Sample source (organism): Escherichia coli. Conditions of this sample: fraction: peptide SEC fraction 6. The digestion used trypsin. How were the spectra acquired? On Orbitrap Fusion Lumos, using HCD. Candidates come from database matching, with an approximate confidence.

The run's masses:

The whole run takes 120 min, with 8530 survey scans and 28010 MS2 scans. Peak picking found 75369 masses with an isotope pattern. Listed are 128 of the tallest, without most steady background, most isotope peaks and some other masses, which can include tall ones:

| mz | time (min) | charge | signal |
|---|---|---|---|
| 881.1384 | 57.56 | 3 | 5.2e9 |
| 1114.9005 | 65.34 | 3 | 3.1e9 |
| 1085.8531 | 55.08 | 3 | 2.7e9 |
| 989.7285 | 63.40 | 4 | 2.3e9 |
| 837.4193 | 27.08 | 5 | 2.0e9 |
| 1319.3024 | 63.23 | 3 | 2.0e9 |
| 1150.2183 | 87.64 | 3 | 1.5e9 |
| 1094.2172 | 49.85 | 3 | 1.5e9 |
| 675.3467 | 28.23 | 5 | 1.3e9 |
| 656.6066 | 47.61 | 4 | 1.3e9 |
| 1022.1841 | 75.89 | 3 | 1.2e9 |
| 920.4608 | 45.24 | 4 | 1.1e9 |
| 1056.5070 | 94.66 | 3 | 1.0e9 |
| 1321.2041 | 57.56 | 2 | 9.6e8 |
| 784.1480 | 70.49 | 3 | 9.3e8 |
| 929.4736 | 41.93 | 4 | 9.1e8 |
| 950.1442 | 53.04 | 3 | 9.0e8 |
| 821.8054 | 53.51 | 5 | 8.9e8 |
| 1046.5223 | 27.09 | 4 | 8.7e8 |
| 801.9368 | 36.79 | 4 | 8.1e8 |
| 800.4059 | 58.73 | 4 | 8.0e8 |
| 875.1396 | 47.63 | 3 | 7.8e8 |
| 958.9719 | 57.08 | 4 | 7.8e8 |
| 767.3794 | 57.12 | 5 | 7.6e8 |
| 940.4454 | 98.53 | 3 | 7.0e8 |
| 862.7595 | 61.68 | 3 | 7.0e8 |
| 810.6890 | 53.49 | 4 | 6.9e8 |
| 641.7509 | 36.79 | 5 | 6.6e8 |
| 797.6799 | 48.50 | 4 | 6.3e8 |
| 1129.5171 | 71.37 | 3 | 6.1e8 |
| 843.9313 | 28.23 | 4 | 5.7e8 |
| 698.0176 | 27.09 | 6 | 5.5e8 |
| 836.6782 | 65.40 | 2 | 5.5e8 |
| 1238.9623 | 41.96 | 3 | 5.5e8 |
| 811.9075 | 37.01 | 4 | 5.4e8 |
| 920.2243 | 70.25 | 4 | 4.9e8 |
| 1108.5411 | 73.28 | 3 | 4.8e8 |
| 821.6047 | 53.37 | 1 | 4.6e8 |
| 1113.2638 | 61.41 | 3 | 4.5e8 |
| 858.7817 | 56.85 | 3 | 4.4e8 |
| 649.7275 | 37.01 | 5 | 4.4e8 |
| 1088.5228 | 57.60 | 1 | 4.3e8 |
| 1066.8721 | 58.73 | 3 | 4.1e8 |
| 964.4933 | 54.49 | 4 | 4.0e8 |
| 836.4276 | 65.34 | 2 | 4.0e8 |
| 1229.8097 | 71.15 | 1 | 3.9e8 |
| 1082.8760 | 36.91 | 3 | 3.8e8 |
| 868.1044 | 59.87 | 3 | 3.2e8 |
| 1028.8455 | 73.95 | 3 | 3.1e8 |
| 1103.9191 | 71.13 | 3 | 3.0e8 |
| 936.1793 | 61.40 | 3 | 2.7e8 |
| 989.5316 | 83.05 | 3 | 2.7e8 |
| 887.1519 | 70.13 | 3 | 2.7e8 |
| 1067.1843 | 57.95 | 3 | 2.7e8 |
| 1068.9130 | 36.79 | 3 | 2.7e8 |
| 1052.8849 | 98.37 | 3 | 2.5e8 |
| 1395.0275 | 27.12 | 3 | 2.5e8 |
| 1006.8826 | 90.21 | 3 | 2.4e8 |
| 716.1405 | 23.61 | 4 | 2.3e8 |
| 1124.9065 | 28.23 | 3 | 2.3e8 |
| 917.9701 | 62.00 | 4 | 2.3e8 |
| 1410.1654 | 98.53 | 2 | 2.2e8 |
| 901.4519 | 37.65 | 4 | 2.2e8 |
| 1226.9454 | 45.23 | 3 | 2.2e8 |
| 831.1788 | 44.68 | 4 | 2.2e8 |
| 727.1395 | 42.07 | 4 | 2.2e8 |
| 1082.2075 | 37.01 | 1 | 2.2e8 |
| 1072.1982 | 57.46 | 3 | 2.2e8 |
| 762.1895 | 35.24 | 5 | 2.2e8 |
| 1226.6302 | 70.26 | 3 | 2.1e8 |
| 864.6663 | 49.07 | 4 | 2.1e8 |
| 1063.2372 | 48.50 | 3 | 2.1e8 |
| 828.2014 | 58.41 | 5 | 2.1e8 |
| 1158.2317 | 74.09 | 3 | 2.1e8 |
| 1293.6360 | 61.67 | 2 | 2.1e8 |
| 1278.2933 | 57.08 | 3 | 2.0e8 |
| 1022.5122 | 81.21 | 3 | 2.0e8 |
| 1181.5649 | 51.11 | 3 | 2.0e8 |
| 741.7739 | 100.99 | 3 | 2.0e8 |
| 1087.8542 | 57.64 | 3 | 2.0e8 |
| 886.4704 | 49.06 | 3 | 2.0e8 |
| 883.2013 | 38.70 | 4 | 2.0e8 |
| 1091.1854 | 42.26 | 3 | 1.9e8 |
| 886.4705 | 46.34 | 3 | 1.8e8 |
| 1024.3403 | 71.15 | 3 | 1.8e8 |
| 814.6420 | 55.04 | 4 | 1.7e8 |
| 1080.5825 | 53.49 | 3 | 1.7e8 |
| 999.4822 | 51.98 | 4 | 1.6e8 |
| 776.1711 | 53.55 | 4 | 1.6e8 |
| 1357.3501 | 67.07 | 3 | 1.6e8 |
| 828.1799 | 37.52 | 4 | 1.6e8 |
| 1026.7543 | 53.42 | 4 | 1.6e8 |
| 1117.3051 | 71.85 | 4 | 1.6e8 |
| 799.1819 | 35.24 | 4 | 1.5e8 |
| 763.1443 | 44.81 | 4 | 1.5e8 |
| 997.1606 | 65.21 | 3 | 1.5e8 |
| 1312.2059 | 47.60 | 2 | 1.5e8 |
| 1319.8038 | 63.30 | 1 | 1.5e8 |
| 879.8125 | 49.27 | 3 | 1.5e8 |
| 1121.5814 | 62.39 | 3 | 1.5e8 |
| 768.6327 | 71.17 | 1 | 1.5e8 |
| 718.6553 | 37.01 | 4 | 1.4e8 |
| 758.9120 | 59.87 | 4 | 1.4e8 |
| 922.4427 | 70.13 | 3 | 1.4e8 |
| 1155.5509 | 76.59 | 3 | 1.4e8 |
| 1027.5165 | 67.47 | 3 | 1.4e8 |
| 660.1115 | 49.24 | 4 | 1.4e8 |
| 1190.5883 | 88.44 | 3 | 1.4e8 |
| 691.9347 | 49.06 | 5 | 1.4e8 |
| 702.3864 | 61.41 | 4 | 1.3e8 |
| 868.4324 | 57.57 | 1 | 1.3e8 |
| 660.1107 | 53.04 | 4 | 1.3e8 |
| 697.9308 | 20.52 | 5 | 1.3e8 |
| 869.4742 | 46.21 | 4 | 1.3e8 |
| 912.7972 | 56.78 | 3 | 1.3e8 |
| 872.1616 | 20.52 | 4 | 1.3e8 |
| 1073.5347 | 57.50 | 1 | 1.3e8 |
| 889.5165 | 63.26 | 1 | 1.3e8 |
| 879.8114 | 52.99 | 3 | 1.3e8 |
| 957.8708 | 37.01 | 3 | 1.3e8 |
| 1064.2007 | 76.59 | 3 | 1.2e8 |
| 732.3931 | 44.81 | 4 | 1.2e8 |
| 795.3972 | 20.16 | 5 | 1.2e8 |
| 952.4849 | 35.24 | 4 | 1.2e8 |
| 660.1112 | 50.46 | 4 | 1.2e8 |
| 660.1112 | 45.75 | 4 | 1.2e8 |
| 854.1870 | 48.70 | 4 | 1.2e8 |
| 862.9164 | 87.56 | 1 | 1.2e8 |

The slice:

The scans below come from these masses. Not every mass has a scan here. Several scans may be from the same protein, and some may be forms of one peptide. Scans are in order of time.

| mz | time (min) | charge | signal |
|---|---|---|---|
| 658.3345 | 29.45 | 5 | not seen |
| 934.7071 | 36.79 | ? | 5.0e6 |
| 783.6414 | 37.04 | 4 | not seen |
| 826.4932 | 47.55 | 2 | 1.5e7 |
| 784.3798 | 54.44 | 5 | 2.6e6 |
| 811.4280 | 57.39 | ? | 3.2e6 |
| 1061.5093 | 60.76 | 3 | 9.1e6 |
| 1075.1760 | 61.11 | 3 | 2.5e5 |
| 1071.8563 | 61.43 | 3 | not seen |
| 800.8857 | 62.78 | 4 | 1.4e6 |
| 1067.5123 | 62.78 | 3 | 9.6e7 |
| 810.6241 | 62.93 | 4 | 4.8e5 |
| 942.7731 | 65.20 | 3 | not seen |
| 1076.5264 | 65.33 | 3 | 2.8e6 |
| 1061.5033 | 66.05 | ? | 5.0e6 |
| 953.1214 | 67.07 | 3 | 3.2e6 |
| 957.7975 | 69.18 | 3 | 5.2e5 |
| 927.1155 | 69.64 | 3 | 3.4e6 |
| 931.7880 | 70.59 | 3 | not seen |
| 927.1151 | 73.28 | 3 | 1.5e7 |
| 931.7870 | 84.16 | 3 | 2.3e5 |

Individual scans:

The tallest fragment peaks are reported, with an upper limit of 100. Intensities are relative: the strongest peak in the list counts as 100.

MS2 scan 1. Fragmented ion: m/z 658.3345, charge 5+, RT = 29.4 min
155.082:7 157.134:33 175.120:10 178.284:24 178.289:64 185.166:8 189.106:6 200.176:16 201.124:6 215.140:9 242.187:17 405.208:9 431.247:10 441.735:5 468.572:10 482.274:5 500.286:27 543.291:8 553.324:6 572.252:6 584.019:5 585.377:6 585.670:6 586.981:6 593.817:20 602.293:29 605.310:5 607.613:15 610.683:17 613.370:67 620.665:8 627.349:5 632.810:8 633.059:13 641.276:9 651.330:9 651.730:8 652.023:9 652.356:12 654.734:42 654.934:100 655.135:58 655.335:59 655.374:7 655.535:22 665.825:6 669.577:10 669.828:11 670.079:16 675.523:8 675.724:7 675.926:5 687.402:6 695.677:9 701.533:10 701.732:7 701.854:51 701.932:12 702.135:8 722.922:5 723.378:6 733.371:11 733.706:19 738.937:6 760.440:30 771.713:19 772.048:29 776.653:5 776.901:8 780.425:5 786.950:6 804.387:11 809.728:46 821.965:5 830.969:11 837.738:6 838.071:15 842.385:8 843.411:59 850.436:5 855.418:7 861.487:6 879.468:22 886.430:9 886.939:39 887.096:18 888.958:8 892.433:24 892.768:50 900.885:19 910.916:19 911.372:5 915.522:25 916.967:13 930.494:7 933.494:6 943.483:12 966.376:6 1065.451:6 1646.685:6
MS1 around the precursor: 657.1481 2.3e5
Labelled peaks: 175.120 = y1+ +R | 602.293 = y5+ | 543.291 = y9++ | 593.817 = y10++ +T | 701.854 = y12++ +SE | 916.967 = y16++ | 695.677 = y18+++ +DH | 733.371 = y19+++ +L | 771.713 = y20+++ +D | 809.728 = y21+++ +N | 843.411 = y22+++ +T | 892.433 = y23+++ +F | 500.286 = b4+ | 613.370 = b5+ +L | 760.440 = b6+ +F | 861.487 = b7+ +T | 431.247 = b7++ | 886.939 = b15++ | 943.483 = b16++ +I | 482.274 = b4-H2O+ | 651.330 = b11-NH3++ | 585.377 = a5+ | 654.734 = prec-H2O^5 | 654.934 = prec-NH3^5 | 655.135 = prec-NH3^5 M+1 | 655.335 = prec-NH3^5 M+2 | 655.535 = prec-NH3^5 M+3 | 733.706 = y19+++ M+1 | 772.048 = y20+++ M+1 | 892.768 = y23+++ M+1
Candidate sequences:
#1 RIETLFTNDLDHGPYISETLRVDPTNDR (0.99)

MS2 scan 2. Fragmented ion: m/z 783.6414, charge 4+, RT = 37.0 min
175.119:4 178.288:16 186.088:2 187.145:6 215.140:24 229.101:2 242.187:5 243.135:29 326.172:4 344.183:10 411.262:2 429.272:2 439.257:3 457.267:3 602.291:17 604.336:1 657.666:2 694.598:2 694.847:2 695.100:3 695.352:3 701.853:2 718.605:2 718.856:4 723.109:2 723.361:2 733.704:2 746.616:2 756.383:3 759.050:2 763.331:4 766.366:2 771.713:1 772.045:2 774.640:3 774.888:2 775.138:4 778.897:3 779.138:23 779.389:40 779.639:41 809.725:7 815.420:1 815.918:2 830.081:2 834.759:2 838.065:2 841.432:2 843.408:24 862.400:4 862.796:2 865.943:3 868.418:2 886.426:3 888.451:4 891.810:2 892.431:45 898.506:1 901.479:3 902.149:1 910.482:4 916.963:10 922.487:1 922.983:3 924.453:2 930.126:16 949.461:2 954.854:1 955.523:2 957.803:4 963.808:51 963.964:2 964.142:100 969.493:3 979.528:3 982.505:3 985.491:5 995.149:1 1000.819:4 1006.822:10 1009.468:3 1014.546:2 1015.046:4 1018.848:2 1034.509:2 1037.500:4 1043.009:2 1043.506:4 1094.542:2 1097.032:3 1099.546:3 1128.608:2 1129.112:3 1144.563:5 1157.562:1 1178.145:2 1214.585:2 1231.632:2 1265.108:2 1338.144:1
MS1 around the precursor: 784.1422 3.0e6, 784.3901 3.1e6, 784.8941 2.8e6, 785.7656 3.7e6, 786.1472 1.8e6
Against scan 1, the neutral mass is about 156.10 Da lighter. Recurring here: scan 1's y1+, y5+, y12++, y16++, y20+++, y21+++, y22+++ and y23+++. Shifted by that mass: scan 1's b4+ to 344.183 (b3+ here), b5+ to 457.267 (b4+ here), b6+ to 604.336 (b5+ here).
Labelled peaks: 175.119 = y1+ +R | 602.291 = y5+ | 701.853 = y12++ | 888.451 = y15++ +PYI | 916.963 = y16++ +G | 985.491 = y17++ +H | 1043.009 = y18++ +D | 1099.546 = y19++ +L | 771.713 = y20+++ +D | 809.725 = y21+++ +N | 843.408 = y22+++ +T | 1338.144 = y23++ +F | 892.431 = y23+++ | 930.126 = y24+++ +L | 963.808 = y25+++ +T | 723.109 = y25++++ | 1006.822 = y26+++ +E | 243.135 = b2+ +IE | 344.183 = b3+ +T | 457.267 = b4+ +L | 604.336 = b5+ +F | 326.172 = b3-H2O+ | 439.257 = b4-H2O+ | 1144.563 = b10-H2O+ | 215.140 = a2+ | 429.272 = a4+ | 779.138 = prec-H2O++++ | 779.389 = prec-NH3++++ | 723.361 = y25++++ M+1 | 772.045 = y20+++ M+1 | 779.639 = prec-NH3++++ M+1 | 964.142 = y25+++ M+1 | 1043.506 = y18++ M+1
Candidate sequences:
#1 IETLFTNDLDHGPYISETLRVDPTNDR (0.99)

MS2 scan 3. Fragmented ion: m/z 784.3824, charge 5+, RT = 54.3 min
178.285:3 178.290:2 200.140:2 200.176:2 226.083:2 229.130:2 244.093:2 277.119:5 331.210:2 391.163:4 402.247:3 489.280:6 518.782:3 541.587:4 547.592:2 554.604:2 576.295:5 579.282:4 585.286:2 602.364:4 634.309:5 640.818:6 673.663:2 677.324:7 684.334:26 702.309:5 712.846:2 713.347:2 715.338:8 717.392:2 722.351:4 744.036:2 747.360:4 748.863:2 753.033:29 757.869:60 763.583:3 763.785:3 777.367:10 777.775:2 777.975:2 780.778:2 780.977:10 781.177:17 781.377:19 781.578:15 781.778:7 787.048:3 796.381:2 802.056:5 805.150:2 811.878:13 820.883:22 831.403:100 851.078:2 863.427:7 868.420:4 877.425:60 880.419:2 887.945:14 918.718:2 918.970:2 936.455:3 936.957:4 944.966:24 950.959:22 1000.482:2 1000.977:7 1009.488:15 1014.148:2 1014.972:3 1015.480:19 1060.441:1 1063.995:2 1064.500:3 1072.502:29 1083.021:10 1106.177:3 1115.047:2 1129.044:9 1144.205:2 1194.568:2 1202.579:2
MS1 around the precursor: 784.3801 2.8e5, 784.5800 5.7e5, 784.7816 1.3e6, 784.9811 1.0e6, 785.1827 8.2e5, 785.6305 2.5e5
Labelled peaks: 331.210 = y3+ +VGR | 402.247 = y4+ +A | 489.280 = y5+ +S | 602.364 = y6+ +L | 717.392 = y7+ +D | 518.782 = y9++ +RY | 576.295 = y10++ +D | 640.818 = y11++ +E | 684.334 = y12++ +S | 757.869 = y13++ +F | 831.403 = y14++ +F | 554.604 = y14+++ | 887.945 = y15++ +L | 944.966 = y16++ +N | 1009.488 = y17++ +E | 1083.021 = y18++ +F | 722.351 = y18+++ | 702.309 = b6+ | 677.324 = b12++ | 712.846 = b13++ +A | 777.367 = b14++ +E | 820.883 = b15++ +S | 547.592 = b15+++ | 877.425 = b16++ +L | 585.286 = b16+++ | 950.959 = b17++ +F | 634.309 = b17+++ | 1015.480 = b18++ +E | 1072.502 = b19++ +N | 715.338 = b19+++ | 1129.044 = b20++ +L | 753.033 = b20+++ | 1202.579 = b21++ +F | 802.056 = b21+++ | 851.078 = b22+++ +F | 1106.177 = b28+++ | 863.427 = y8-NH3+ | 748.863 = y13-H2O++ | 936.455 = y16-NH3++ | 1000.482 = y17-H2O++ | 1000.977 = y17-NH3++ | 811.878 = b15-H2O++ | 868.420 = b16-H2O++ | 1063.995 = b19-NH3++ | 780.778 = prec-H2O^5 | 780.977 = prec-NH3^5 | 226.083 = int(EN-H2O) | 244.093 = int(EN) | 277.119 = int(FE) | 391.163 = int(FEN) | 579.282 = int(PGEPPT) | 713.347 = b13++ M+1 | 781.177 = prec-NH3^5 M+1 | 781.377 = prec-NH3^5 M+2 | 781.578 = prec-NH3^5 M+3 | 936.957 = y16-NH3++ M+1 | 1064.500 = b19-NH3++ M+1
Candidate sequences:
#1 MMRPGEPPTREAAESLFENLFFSEDRYDLSAVGR (0.99)

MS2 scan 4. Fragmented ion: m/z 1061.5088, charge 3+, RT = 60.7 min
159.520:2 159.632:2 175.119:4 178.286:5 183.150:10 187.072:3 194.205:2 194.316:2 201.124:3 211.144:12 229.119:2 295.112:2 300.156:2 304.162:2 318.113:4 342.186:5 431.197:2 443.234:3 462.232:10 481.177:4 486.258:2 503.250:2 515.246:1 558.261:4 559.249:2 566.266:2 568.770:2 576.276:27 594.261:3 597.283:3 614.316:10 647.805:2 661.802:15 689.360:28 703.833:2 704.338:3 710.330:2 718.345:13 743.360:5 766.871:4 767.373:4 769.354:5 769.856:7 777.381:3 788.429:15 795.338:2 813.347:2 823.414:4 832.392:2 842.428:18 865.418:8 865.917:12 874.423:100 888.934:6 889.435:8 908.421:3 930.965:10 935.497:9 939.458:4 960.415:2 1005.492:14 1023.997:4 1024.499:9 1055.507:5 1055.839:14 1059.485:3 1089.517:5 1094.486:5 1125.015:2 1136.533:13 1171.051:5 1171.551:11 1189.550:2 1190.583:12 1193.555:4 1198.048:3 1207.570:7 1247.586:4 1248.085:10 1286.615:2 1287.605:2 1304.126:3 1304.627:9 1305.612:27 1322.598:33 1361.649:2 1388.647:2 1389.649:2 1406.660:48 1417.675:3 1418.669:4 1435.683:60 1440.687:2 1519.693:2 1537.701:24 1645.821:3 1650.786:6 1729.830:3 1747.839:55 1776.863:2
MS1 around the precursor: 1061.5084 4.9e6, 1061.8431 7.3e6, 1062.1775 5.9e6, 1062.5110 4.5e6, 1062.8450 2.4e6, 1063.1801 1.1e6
Labelled peaks: 175.119 = y1+ +R | 304.162 = y2+ +E | 462.232 = y4+ +GT | 576.276 = y5+ +N | 689.360 = y6+ +I | 788.429 = y7+ +V | 935.497 = y8+ +F | 1190.583 = y11+ +N[-17.0265]GT | 1305.612 = y12+ +D | 1406.660 = y13+ +T | 703.833 = y13++ | 1537.701 = y14+ +M | 769.354 = y14++ | 1650.786 = y15+ +L | 1747.839 = y16+ +P | 874.423 = y16++ | 930.965 = y17++ +I | 1023.997 = y19++ +GE | 1089.517 = y20++ +M | 1171.051 = y21++ +Y | 229.119 = b2+ +DI | 486.258 = b4+ +KE | 614.316 = b5+ +Q | 743.360 = b6+ +E | 842.428 = b7+ +V | 1005.492 = b8+ +Y | 503.250 = b8++ | 1136.533 = b9+ +M | 568.770 = b9++ | 1193.555 = b10+ +G | 597.283 = b10++ | 1322.598 = b11+ +E | 661.802 = b11++ | 1435.683 = b12+ +I | 718.345 = b12++ | 766.871 = b13++ +P | 1645.821 = b14+ +L | 823.414 = b14++ | 1776.863 = b15+ +M | 888.934 = b15++ | 939.458 = b16++ +T | 1198.048 = b21++ | 1247.586 = b22++ +V | 1304.126 = b23++ +I | 1389.649 = b25++ +NG | 558.261 = y5-H2O+ | 559.249 = y5-NH3+ | 1287.605 = y12-H2O+ | 1388.647 = y13-H2O+ | 1519.693 = y14-H2O+ | 1729.830 = y16-H2O+ | 865.418 = y16-H2O++ | 865.917 = y16-NH3++ | 1417.675 = b12-H2O+ | 201.124 = a2+ | 1055.507 = prec-H2O+++ | 1055.839 = prec-NH3+++ | 183.150 = int(IP-CO) | 187.072 = int(GE) | 211.144 = int(IP) | 295.112 = int(YM) | 300.156 = int(GEI) | 318.113 = int(MGE) | 342.186 = int(PLM) | 431.197 = int(MGEI) | 443.234 = int(PLMT) | 481.177 = int(YMGE) | 515.246 = int(KEQE) | 704.338 = y13++ M+1 | 767.373 = b13++ M+1 | 769.856 = y14++ M+1 | 889.435 = b15++ M+1 | 1024.499 = y19++ M+1 | 1171.551 = y21++ M+1 | 1248.085 = b22++ M+1 | 1304.627 = b23++ M+1 | 1418.669 = b12-H2O+ M+1
Candidate sequences:
#1 DIKEQEVYMGEIPLMTDN[-17.0265]GTFVINGTER (0.70)

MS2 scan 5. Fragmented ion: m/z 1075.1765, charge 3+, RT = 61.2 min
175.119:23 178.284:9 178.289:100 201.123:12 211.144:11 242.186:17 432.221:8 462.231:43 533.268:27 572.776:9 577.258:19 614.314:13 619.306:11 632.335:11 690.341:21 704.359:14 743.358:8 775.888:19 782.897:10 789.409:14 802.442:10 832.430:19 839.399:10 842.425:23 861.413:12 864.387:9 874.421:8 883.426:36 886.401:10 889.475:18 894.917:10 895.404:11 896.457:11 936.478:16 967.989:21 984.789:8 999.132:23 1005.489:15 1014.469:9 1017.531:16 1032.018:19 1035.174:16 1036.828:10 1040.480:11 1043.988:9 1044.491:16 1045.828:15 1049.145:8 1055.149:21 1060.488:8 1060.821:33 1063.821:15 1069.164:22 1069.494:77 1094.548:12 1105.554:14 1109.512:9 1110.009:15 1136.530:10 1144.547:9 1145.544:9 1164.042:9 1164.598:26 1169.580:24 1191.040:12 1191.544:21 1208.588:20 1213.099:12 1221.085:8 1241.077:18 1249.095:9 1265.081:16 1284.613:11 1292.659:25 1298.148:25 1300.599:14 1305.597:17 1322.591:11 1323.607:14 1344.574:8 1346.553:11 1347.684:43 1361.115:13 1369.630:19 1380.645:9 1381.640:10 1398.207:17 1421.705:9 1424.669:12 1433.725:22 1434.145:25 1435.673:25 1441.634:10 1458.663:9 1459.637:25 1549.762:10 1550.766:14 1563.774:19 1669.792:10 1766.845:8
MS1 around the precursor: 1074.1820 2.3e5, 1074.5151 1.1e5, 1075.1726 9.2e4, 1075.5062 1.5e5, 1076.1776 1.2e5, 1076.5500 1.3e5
Labelled peaks: none made
Candidate sequences: unassigned

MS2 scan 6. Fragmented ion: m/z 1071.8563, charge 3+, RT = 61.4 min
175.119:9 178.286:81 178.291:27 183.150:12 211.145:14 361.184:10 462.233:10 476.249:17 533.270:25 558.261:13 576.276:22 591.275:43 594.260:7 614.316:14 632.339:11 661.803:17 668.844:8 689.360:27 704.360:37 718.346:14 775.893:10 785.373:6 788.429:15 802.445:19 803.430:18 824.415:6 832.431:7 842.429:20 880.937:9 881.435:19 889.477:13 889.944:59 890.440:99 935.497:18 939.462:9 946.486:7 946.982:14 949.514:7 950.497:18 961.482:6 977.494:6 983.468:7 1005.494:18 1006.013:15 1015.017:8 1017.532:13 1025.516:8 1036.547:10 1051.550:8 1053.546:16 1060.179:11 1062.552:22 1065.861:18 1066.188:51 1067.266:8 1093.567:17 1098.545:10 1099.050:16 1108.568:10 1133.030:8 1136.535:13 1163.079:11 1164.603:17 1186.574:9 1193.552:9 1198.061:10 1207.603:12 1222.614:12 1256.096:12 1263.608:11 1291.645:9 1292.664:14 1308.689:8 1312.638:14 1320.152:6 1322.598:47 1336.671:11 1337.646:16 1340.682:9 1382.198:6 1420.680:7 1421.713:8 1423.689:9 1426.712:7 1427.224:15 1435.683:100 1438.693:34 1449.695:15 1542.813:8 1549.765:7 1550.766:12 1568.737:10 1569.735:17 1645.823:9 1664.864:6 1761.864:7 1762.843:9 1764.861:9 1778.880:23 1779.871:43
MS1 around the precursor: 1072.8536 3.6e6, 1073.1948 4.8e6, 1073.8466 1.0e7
Labelled peaks: none made
Candidate sequences: none found

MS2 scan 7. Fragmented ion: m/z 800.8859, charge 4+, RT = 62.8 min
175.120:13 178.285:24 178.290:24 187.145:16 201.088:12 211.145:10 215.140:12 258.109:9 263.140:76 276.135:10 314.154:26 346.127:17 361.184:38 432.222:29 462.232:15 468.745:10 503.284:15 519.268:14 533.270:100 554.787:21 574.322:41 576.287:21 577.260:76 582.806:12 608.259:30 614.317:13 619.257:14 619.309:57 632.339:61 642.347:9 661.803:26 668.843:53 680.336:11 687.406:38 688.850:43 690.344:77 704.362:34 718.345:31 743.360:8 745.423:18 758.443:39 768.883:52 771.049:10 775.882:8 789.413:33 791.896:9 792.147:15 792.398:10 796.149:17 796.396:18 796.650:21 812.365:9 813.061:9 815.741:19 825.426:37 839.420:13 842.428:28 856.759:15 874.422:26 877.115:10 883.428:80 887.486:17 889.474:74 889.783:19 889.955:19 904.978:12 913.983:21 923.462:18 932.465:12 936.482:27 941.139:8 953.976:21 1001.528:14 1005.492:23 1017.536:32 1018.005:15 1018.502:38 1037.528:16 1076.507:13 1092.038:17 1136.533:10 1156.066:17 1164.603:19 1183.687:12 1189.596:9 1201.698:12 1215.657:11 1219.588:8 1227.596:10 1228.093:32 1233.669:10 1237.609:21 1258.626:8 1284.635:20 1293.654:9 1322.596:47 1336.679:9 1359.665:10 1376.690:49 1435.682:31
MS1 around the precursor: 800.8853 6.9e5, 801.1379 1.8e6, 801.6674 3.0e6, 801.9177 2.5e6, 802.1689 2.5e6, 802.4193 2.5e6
Labelled peaks: 175.120 = y1+ +R | 462.232 = y4+ +GTE | 577.260 = y5+ +N[+0.9840] | 690.344 = y6+ +I | 789.413 = y7+ +V | 936.482 = y8+ +F | 468.745 = y8++ | 1037.528 = y9+ +T | 519.268 = y9++ | 883.428 = y16++ | 614.317 = b5+ | 743.360 = b6+ +E | 842.428 = b7+ +V | 1005.492 = b8+ +Y | 1136.533 = b9+ +M | 1322.596 = b11+ +GE | 661.803 = b11++ | 1435.682 = b12+ +I | 718.345 = b12++ | 874.422 = y16-H2O++
Candidate sequences:
#1 DIKEQEVYMGEIPLMTDNGTFVIN[+0.9840]GTER (0.98)

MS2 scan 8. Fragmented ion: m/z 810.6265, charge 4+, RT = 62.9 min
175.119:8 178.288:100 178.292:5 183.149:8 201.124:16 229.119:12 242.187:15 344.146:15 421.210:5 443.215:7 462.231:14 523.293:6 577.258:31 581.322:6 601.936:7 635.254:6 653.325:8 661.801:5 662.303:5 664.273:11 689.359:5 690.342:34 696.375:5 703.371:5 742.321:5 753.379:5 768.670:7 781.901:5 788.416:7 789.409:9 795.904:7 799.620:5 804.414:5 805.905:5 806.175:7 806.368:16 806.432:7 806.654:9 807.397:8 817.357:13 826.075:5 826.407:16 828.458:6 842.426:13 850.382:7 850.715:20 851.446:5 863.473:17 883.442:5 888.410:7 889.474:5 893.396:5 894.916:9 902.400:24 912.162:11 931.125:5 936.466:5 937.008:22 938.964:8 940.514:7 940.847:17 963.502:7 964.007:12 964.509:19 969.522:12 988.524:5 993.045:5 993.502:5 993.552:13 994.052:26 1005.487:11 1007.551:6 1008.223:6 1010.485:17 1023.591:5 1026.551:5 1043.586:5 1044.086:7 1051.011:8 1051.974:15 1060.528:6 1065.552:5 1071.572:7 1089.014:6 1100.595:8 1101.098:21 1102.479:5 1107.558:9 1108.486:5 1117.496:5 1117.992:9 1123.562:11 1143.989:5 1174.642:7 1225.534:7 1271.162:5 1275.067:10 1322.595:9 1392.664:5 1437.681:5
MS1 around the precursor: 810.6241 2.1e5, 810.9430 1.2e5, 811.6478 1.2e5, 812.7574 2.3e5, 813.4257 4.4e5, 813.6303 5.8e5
Labelled peaks: 175.119 = y1+ +R | 462.231 = y4+ +GTE | 689.359 = y6+ +IN | 229.119 = b2+ +DI | 842.426 = b7+ | 1005.487 = b8+ +Y | 1322.595 = b11+ +MGE | 661.801 = b11++ | 1102.479 = b19++ | 888.410 = b15-NH3++ | 1143.989 = b20-H2O++ | 201.124 = a2+ | 806.368 = prec-NH3++++ | 662.303 = b11++ M+1
Candidate sequences:
#1 DIKEQEVYMGEIPLM[+15.9949]TDNGTFVINGTER with an aluminium ion in place of three protons (+23.958 Da) (unlocalised) (0.35)

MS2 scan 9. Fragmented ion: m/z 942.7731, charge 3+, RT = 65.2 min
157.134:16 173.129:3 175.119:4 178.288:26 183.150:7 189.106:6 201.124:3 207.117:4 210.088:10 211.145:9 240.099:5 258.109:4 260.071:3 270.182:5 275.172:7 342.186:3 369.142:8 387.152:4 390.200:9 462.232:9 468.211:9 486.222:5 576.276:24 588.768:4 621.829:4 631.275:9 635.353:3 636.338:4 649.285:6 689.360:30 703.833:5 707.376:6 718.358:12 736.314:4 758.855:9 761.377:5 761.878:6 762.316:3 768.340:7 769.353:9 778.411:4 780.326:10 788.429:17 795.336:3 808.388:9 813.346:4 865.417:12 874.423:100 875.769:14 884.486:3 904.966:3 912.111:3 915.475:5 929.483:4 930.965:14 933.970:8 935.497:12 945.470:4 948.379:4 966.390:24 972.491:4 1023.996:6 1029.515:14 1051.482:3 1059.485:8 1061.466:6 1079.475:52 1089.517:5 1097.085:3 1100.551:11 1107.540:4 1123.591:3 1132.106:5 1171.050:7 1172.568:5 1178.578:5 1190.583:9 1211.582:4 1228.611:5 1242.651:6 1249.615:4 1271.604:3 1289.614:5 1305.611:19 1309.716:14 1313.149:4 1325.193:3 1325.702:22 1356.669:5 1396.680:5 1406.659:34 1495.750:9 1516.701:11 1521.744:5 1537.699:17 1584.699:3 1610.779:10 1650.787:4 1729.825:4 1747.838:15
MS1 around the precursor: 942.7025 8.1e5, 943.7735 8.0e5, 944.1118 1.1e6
Labelled peaks: 175.119 = y1+ +R | 462.232 = y4+ +GTE | 576.276 = y5+ +N | 689.360 = y6+ +I | 788.429 = y7+ +V | 935.497 = y8+ +F | 1190.583 = y11+ +N[-17.0265]GT | 1305.611 = y12+ +D | 1406.659 = y13+ +T | 703.833 = y13++ | 1537.699 = y14+ +M | 769.353 = y14++ | 1650.787 = y15+ +L | 1747.838 = y16+ +P | 874.423 = y16++ | 930.965 = y17++ +I | 1023.996 = y19++ +GE | 1089.517 = y20++ +M | 1171.050 = y21++ +Y | 258.109 = b2+ +EQ | 387.152 = b3+ +E | 486.222 = b4+ +V | 649.285 = b5+ +Y | 780.326 = b6+ +M | 966.390 = b8+ +GE | 1079.475 = b9+ +I | 1289.614 = b11+ +PL | 1172.568 = y11-H2O+ | 1729.825 = y16-H2O+ | 865.417 = y16-H2O++ | 1211.582 = y22-H2O++ | 240.099 = b2-H2O+ | 369.142 = b3-H2O+ | 468.211 = b4-H2O+ | 631.275 = b5-H2O+ | 762.316 = b6-H2O+ | 948.379 = b8-H2O+ | 1061.466 = b9-H2O+ | 1271.604 = b11-H2O+ | 1051.482 = a9+ | 183.150 = int(IP-CO) | 211.145 = int(IP) | 342.186 = int(PLM)
Candidate sequences:
#1 EQEVYMGEIPLMTDN[-17.0265]GTFVINGTER (0.70)

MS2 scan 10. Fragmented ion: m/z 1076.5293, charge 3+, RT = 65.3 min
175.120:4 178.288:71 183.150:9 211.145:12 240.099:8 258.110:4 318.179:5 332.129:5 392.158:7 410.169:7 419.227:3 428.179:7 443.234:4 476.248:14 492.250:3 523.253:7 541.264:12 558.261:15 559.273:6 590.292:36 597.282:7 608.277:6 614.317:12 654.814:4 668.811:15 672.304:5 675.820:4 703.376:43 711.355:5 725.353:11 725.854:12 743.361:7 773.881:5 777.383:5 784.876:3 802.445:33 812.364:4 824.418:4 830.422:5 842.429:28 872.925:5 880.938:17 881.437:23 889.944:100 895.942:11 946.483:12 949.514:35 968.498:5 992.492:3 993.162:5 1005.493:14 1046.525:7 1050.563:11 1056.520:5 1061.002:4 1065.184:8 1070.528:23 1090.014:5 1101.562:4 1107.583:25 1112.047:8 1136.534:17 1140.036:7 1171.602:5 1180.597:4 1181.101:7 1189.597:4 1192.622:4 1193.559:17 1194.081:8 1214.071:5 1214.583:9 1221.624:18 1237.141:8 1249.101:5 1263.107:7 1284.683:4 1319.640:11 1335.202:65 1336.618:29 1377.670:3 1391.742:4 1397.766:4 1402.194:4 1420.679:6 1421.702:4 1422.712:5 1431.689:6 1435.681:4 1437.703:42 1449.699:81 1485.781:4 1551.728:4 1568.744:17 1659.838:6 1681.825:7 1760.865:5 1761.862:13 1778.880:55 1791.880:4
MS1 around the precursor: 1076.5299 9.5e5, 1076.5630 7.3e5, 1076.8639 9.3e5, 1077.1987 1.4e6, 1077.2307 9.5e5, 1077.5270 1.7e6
Compared with scan 7, the neutral mass is about 27.05 Da heavier. The peaks in common include scan 7's b5+, b6+, b7+, b8+, b9+ and y1+.
Labelled peaks: 175.120 = y1+ +R | 318.179 = y2+ +E[+14.0157] | 419.227 = y3+ +T | 476.248 = y4+ +G | 590.292 = y5+ +N | 703.376 = y6+ +I | 802.445 = y7+ +V | 949.514 = y8+ +F | 1050.563 = y9+ +T | 1107.583 = y10+ +G | 1221.624 = y11+ +N | 1437.703 = y13+ +TD | 1568.744 = y14+ +M | 784.876 = y14++ | 1681.825 = y15+ +L | 1778.880 = y16+ +P | 889.944 = y16++ | 946.483 = y17++ +I | 1046.525 = y19++ +GE[+14.0157] | 1112.047 = y20++ +M | 614.317 = b5+ | 743.361 = b6+ +E | 842.429 = b7+ +V | 1005.493 = b8+ +Y | 1136.534 = b9+ +M | 1193.559 = b10+ +G | 597.282 = b10++ | 1336.618 = b11+ +E[+14.0157] | 668.811 = b11++ | 1449.699 = b12+ +I | 725.353 = b12++ | 773.881 = b13++ +P | 1659.838 = b14+ +L | 830.422 = b14++ | 895.942 = b15++ +M | 1061.002 = b18++ +TDN | 1140.036 = b20++ +GT | 1263.107 = b22++ +FV | 1319.640 = b23++ +I | 1420.679 = y13-NH3+ | 1551.728 = y14-NH3+ | 1760.865 = y16-H2O+ | 1761.862 = y16-NH3+ | 880.938 = y16-H2O++ | 881.437 = y16-NH3++ | 824.418 = b7-H2O+ | 1431.689 = b12-H2O+ | 1421.702 = a12+ | 1070.528 = prec-H2O+++ | 183.150 = int(IP-CO) | 211.145 = int(IP) | 240.099 = int(EQ-H2O) | 258.110 = int(EQ) | 332.129 = int(MGE[+14.0157]) | 443.234 = int(PLMT) | 558.261 = int(PLMTD) | 672.304 = int(PLMTDN) | 725.854 = b12++ M+1 | 1422.712 = a12+ M+1
Candidate sequences:
#1 DIKEQEVYMGE[+14.0157]IPLMTDNGTFVINGTE[+14.0157]R (0.90)

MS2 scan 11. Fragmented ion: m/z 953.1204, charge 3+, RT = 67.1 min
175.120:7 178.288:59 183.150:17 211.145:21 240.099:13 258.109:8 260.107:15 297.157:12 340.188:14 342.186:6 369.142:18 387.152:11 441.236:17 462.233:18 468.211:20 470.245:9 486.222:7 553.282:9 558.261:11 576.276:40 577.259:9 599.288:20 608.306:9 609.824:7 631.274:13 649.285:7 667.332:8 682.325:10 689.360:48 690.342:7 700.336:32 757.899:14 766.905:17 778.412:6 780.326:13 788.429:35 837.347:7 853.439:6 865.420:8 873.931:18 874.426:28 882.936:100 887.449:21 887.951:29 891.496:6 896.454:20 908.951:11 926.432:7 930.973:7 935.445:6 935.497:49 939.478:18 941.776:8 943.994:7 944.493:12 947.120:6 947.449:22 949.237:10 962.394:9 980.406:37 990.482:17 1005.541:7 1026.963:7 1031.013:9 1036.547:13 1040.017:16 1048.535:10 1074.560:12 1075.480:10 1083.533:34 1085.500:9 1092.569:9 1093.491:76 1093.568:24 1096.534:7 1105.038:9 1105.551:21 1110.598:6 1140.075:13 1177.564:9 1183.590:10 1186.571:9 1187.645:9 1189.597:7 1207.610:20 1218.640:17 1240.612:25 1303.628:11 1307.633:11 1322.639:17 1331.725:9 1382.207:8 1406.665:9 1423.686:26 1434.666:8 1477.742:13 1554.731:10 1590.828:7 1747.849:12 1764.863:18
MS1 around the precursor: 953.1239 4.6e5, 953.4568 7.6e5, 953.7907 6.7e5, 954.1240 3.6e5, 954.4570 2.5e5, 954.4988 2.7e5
Labelled peaks: 175.120 = y1+ +R | 462.233 = y4+ +GTE | 576.276 = y5+ +N | 689.360 = y6+ +I | 788.429 = y7+ +V | 935.497 = y8+ +F | 1036.547 = y9+ +T | 1093.568 = y10+ +G | 1207.610 = y11+ +N | 1322.639 = y12+ +D | 1423.686 = y13+ +T | 1554.731 = y14+ +M | 1764.863 = y16+ +PL | 882.936 = y16++ | 939.478 = y17++ +I | 1105.038 = y20++ +MGE[+14.0157] | 1186.571 = y21++ +Y | 258.109 = b2+ +EQ | 387.152 = b3+ +E | 486.222 = b4+ +V | 649.285 = b5+ +Y | 780.326 = b6+ +M | 837.347 = b7+ +G | 980.406 = b8+ +E[+14.0157] | 1093.491 = b9+ +I | 1303.628 = b11+ +PL | 1434.666 = b12+ +M | 558.261 = y5-H2O+ | 1189.597 = y11-H2O+ | 1406.665 = y13-NH3+ | 1747.849 = y16-NH3+ | 873.931 = y16-H2O++ | 874.426 = y16-NH3++ | 930.973 = y17-NH3++ | 1031.013 = y19-NH3++ | 1096.534 = y20-NH3++ | 1177.564 = y21-H2O++ | 240.099 = b2-H2O+ | 369.142 = b3-H2O+ | 468.211 = b4-H2O+ | 631.274 = b5-H2O+ | 962.394 = b8-H2O+ | 1075.480 = b9-H2O+ | 947.120 = prec-H2O+++ | 947.449 = prec-NH3+++ | 183.150 = int(IP-CO) | 211.145 = int(IP) | 342.186 = int(PLM)
Candidate sequences:
#1 EQEVYMGE[+14.0157]IPLMTDNGTFVINGTER (0.90)

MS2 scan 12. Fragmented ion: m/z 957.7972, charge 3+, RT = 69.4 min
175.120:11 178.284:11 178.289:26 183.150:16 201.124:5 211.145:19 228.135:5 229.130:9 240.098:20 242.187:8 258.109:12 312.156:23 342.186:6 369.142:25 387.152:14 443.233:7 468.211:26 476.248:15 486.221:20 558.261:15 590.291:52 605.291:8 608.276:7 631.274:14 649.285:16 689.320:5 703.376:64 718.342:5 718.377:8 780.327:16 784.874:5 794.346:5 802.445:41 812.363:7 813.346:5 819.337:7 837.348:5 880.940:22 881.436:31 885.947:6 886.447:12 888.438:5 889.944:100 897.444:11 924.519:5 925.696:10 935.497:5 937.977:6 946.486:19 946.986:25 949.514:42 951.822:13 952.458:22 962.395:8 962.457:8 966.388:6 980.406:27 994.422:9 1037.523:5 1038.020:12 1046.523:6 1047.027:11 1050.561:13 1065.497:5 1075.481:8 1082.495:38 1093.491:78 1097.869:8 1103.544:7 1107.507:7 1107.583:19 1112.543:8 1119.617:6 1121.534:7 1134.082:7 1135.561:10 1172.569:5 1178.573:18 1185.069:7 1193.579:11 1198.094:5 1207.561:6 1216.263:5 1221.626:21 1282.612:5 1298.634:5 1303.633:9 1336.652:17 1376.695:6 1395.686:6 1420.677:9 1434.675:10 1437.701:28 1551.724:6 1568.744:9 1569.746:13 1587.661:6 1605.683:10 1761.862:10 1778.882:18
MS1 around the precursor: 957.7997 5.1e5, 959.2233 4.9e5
Compared with scan 11, this peptide measures about 14.03 Da heavier. Recurring here: that scan's b5+, b6+, b7+, b8+, b9+, b11+, b12+ and y1+. Shifted by that mass: scan 11's y5+ to 590.291, y6+ to 703.376, y7+ to 802.445, y8+ to 949.514, y9+ to 1050.561.
Labelled peaks: 175.120 = y1+ +R | 476.248 = y4+ +GTE[+14.0157] | 590.291 = y5+ +N | 703.376 = y6+ +I | 802.445 = y7+ +V | 949.514 = y8+ +F | 1050.561 = y9+ +T | 1107.583 = y10+ +G | 1221.626 = y11+ +N | 1336.652 = y12+ +D | 1437.701 = y13+ +T | 1568.744 = y14+ +M | 784.874 = y14++ | 1778.882 = y16+ +PL | 889.944 = y16++ | 946.486 = y17++ +I | 1046.523 = y19++ +GE[+14.0157] | 1193.579 = y21++ +YM | 258.109 = b2+ +EQ | 387.152 = b3+ +E | 486.221 = b4+ +V | 649.285 = b5+ +Y | 780.327 = b6+ +M | 837.348 = b7+ +G | 980.406 = b8+ +E[+14.0157] | 1093.491 = b9+ +I | 1303.633 = b11+ +PL | 1434.675 = b12+ +M | 1420.677 = y13-NH3+ | 1551.724 = y14-NH3+ | 1761.862 = y16-NH3+ | 880.940 = y16-H2O++ | 881.436 = y16-NH3++ | 937.977 = y17-NH3++ | 1037.523 = y19-H2O++ | 1038.020 = y19-NH3++ | 1103.544 = y20-NH3++ | 1185.069 = y21-NH3++ | 1298.634 = y23-H2O++ | 240.098 = b2-H2O+ | 369.142 = b3-H2O+ | 468.211 = b4-H2O+ | 631.274 = b5-H2O+ | 819.337 = b7-H2O+ | 962.395 = b8-H2O+ | 1075.481 = b9-H2O+ | 1065.497 = a9+ | 183.150 = int(IP-CO) | 211.145 = int(IP) | 228.135 = int(IN) | 342.186 = int(PLM) | 443.233 = int(PLMT) | 558.261 = int(PLMTD) | 946.986 = y17++ M+1 | 1047.027 = y19++ M+1 | 1569.746 = y14+ M+1
Candidate sequences:
#1 EQEVYMGE[+14.0157]IPLMTDNGTFVINGTE[+14.0157]R (0.90)

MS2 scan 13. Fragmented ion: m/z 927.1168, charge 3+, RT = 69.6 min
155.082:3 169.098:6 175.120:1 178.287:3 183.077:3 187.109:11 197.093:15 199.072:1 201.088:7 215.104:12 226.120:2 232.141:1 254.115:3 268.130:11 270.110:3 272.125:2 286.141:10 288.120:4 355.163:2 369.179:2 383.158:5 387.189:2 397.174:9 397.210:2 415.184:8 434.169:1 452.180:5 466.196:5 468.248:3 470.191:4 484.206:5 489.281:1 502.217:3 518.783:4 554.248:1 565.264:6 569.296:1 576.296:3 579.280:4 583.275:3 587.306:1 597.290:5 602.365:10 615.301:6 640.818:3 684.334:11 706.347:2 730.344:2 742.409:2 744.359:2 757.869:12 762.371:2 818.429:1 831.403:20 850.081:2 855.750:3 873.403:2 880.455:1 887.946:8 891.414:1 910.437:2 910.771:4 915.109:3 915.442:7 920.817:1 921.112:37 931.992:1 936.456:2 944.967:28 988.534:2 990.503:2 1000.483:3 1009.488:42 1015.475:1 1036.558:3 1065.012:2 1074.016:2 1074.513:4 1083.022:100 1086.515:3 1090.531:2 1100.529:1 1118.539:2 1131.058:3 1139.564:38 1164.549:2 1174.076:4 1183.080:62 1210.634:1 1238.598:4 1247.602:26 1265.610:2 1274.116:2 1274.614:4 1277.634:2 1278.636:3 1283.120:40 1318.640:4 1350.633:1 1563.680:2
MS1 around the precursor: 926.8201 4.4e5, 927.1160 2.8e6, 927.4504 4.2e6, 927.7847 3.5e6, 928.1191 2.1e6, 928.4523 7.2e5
Relative to scan 3, this peptide measures about 1138.55 Da lighter. Shared peaks include that scan's y11++, y12++, y13++, y14++, y15++, y16++, y17++ and y18++.
Labelled peaks: 175.120 = y1+ +R | 232.141 = y2+ +G | 489.281 = y5+ +SAV | 602.365 = y6+ +L | 880.455 = y8+ +YD | 1036.558 = y9+ +R | 518.783 = y9++ | 576.296 = y10++ +D | 640.818 = y11++ +E | 684.334 = y12++ +S | 757.869 = y13++ +F | 831.403 = y14++ +F | 887.946 = y15++ +L | 944.967 = y16++ +N | 1009.488 = y17++ +E | 1083.022 = y18++ +F | 1139.564 = y19++ +L | 1183.080 = y20++ +S | 1247.602 = y21++ +E | 1283.120 = y22++ +A | 855.750 = y22+++ | 1318.640 = y23++ +A | 215.104 = b2+ +E[+14.0157]A | 286.141 = b3+ +A | 415.184 = b4+ +E | 502.217 = b5+ +S | 615.301 = b6+ +L | 762.371 = b7+ +F | 891.414 = b8+ +E | 1118.539 = b10+ +NL | 1265.610 = b11+ +F | 1274.614 = b22++ | 1350.633 = y12-NH3+ | 936.456 = y16-NH3++ | 1000.483 = y17-H2O++ | 1074.016 = y18-H2O++ | 1074.513 = y18-NH3++ | 1131.058 = y19-NH3++ | 1174.076 = y20-H2O++ | 1238.598 = y21-H2O++ | 1274.116 = y22-H2O++ | 197.093 = b2-H2O+ | 268.130 = b3-H2O+ | 397.174 = b4-H2O+ | 484.206 = b5-H2O+ | 597.290 = b6-H2O+ | 744.359 = b7-H2O+ | 873.403 = b8-H2O+ | 1100.529 = b10-H2O+ | 187.109 = a2+ | 387.189 = a4+ | 587.306 = a6+ | 921.112 = prec-H2O+++ | 183.077 = int(AE-H2O) | 201.088 = int(AE) | 254.115 = int(AAE-H2O) | 270.110 = int(AES-H2O) | 272.125 = int(AAE) | 288.120 = int(AES)
Candidate sequences:
#1 E[+14.0157]AAESLFENLFFSEDRYDLSAVGR (0.90)

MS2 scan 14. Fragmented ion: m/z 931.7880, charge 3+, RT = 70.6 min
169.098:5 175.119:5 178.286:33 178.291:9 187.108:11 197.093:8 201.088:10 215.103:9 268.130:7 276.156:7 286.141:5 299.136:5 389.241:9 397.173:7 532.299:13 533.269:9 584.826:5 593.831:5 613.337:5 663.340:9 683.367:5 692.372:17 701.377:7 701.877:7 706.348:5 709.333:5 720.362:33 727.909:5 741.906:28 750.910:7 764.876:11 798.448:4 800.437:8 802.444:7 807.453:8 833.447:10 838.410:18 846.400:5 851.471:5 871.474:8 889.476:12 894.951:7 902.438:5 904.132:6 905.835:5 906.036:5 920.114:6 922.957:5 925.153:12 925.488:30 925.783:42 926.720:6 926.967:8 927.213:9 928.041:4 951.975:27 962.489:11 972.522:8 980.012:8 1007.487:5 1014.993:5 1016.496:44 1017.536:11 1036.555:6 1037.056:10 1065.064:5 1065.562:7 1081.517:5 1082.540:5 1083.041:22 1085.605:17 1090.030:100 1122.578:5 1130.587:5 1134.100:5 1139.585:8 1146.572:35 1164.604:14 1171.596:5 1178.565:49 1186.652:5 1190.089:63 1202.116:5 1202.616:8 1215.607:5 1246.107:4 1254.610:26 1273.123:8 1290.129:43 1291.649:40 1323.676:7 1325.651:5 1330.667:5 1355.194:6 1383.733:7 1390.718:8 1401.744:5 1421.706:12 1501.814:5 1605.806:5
Relative to scan 13, the neutral mass is about 14.01 Da heavier. Shared peaks include that scan's b2+, b3+, y1+ and y9+. Moved by the same mass, divided by the ion's charge: scan 13's y13++ to 764.876, y14++ to 838.410, y15++ to 894.951, y16++ to 951.975, y17++ to 1016.496.
Labelled peaks: 175.119 = y1+ +R | 1036.555 = y9+ | 764.876 = y13++ | 838.410 = y14++ +F | 894.951 = y15++ +L | 951.975 = y16++ +N | 1016.496 = y17++ +E | 1090.030 = y18++ +F | 1146.572 = y19++ +L | 1190.089 = y20++ +S | 1254.610 = y21++ +E | 1290.129 = y22++ +A | 1325.651 = y23++ +A | 215.103 = b2+ +E[+14.0157]A | 286.141 = b3+ +A | 1007.487 = y17-H2O++ | 1081.517 = y18-NH3++ | 1246.107 = y21-NH3++ | 197.093 = b2-H2O+ | 268.130 = b3-H2O+ | 397.173 = b4-H2O+ | 187.108 = a2+ | 925.783 = prec-H2O+++
Candidate sequences:
#1 E[+14.0157]AAESLFENLFFSE[+14.0157]DRYDLSAVGR (0.55)
#2 E[+14.0157]AAESLFENLFFSED[+14.0157]RYDLSAVGR (0.25)
#3 E[+14.0157]AAESLFENLFFSEDR[+14.0157]YDLSAVGR (0.05)
Too few site-determining ions to place the modification firmly.

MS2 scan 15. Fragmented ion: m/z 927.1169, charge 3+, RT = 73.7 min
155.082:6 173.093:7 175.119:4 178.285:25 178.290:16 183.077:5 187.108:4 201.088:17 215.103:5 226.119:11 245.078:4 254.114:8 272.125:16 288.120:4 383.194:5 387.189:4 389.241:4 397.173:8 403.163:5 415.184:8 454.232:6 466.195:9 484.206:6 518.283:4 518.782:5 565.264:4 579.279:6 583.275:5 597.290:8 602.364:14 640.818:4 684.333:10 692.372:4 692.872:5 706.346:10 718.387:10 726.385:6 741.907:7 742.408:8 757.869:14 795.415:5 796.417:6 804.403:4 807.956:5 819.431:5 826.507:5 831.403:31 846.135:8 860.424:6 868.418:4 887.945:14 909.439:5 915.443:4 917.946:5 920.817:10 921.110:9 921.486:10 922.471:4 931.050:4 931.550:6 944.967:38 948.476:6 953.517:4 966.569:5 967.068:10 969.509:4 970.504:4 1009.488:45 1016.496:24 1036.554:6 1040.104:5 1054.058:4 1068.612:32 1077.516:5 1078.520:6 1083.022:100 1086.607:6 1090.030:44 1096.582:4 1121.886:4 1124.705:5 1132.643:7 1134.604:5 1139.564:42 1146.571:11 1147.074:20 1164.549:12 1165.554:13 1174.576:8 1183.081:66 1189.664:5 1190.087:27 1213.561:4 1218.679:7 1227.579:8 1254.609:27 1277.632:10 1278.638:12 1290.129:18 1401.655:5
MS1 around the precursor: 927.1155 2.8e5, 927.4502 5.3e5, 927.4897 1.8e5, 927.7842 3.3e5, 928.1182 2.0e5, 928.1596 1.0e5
Same precursor as scan 13, but 4 min later. A modification may sit on another residue here, which would move the fragments between the two sites. The peaks in common include scan 13's y13++, y14++, y15++, y16++, y17++, y18++, y19++ and y20++.
Labelled peaks: 175.119 = y1+ +R | 602.364 = y6+ | 1036.554 = y9+ +RYD | 518.782 = y9++ | 640.818 = y11++ +ED | 684.333 = y12++ +S | 757.869 = y13++ +F | 831.403 = y14++ +F | 887.945 = y15++ +L | 944.967 = y16++ +N | 1009.488 = y17++ +E | 1083.022 = y18++ +F | 1139.564 = y19++ +L | 1183.081 = y20++ +S | 1254.609 = y21++ +E[+14.0157] | 1290.129 = y22++ +A | 860.424 = y22+++ | 201.088 = b2+ +EA | 272.125 = b3+ +A | 415.184 = b4+ +E[+14.0157] | 1174.576 = y20-NH3++ | 183.077 = b2-H2O+ | 254.114 = b3-H2O+ | 397.173 = b4-H2O+ | 484.206 = b5-H2O+ | 597.290 = b6-H2O+ | 173.093 = a2+ | 387.189 = a4+ | 921.110 = prec-H2O+++ | 187.108 = int(AE[+14.0157]-CO) | 215.103 = int(AE[+14.0157]) | 245.078 = int(ED)
Candidate sequences:
#1 EAAE[+14.0157]SLFENLFFSEDRYDLSAVGR (0.90)

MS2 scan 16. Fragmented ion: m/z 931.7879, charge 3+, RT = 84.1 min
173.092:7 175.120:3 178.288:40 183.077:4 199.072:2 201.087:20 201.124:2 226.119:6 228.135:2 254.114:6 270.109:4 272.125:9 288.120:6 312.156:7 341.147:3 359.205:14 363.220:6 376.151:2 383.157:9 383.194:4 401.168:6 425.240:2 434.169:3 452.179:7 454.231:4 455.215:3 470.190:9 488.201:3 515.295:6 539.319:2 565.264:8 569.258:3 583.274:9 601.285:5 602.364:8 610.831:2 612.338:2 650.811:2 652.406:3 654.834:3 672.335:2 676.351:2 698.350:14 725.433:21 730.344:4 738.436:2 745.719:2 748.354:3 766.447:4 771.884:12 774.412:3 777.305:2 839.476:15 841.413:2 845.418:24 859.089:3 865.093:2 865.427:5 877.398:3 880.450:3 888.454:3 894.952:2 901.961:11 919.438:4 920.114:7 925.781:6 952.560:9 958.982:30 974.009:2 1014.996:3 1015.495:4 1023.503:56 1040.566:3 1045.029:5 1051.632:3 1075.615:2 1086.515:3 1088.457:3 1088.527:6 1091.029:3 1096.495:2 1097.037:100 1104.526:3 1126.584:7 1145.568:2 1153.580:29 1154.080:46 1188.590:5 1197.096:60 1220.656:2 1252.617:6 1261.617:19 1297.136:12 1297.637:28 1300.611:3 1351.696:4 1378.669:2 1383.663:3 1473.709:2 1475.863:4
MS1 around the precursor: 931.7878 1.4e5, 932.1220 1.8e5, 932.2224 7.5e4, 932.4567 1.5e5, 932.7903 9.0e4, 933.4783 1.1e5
Labelled peaks: none made
Candidate sequences: unknown

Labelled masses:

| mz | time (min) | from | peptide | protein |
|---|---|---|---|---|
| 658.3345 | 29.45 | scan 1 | RIETLFTNDLDHGPYISETLRVDPTNDR | rpoB |
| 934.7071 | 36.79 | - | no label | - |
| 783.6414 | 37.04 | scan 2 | IETLFTNDLDHGPYISETLRVDPTNDR | rpoB |
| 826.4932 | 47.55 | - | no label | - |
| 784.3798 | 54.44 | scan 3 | MMRPGEPPTREAAESLFENLFFSEDRYDLSAVGR | rpoB |
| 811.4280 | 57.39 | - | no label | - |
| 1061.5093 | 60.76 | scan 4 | DIKEQEVYMGEIPLMTDN[-17.0265]GTFVINGTER (uncertain) | rpoB, if the peptide is right |
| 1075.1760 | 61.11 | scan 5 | no label | - |
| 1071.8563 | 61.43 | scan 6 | no label | - |
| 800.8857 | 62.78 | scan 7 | DIKEQEVYMGEIPLMTDNGTFVIN[+0.9840]GTER | rpoB |
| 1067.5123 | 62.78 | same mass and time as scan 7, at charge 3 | DIKEQEVYMGEIPLMTDNGTFVIN[+0.9840]GTER | rpoB |
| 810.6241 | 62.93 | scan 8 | DIKEQEVYMGEIPLM[+15.9949]TDNGTFVINGTER, carrying an aluminium ion in place of three protons (+23.958 Da) at an undetermined site (only a guess) | rpoB, if the peptide is right |
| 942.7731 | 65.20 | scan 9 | EQEVYMGEIPLMTDN[-17.0265]GTFVINGTER (uncertain) | rpoB, if the peptide is right |
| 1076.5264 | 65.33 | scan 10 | DIKEQEVYMGE[+14.0157]IPLMTDNGTFVINGTE[+14.0157]R | rpoB |
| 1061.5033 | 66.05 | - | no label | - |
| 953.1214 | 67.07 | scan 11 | EQEVYMGE[+14.0157]IPLMTDNGTFVINGTER | rpoB |
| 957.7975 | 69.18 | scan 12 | EQEVYMGE[+14.0157]IPLMTDNGTFVINGTE[+14.0157]R | rpoB |
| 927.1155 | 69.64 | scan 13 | E[+14.0157]AAESLFENLFFSEDRYDLSAVGR | rpoB |
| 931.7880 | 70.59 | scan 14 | E[+14.0157]AAESLFENLFFSE[+14.0157]DRYDLSAVGR (site uncertain) | rpoB |
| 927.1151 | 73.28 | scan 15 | EAAE[+14.0157]SLFENLFFSEDRYDLSAVGR | rpoB |
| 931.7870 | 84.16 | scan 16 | no label | - |

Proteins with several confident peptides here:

- Scans 1, 2, 3, 7, 10, 11, 12, 13, 14 and 15: 6 peptides of DNA-directed RNA polymerase subunit beta (rpoB, P0A8V4). These scans cover residues 116-143, 332-359 and 369-402 of its 1342 residues. Scans 4, 8 and 9 may belong here too.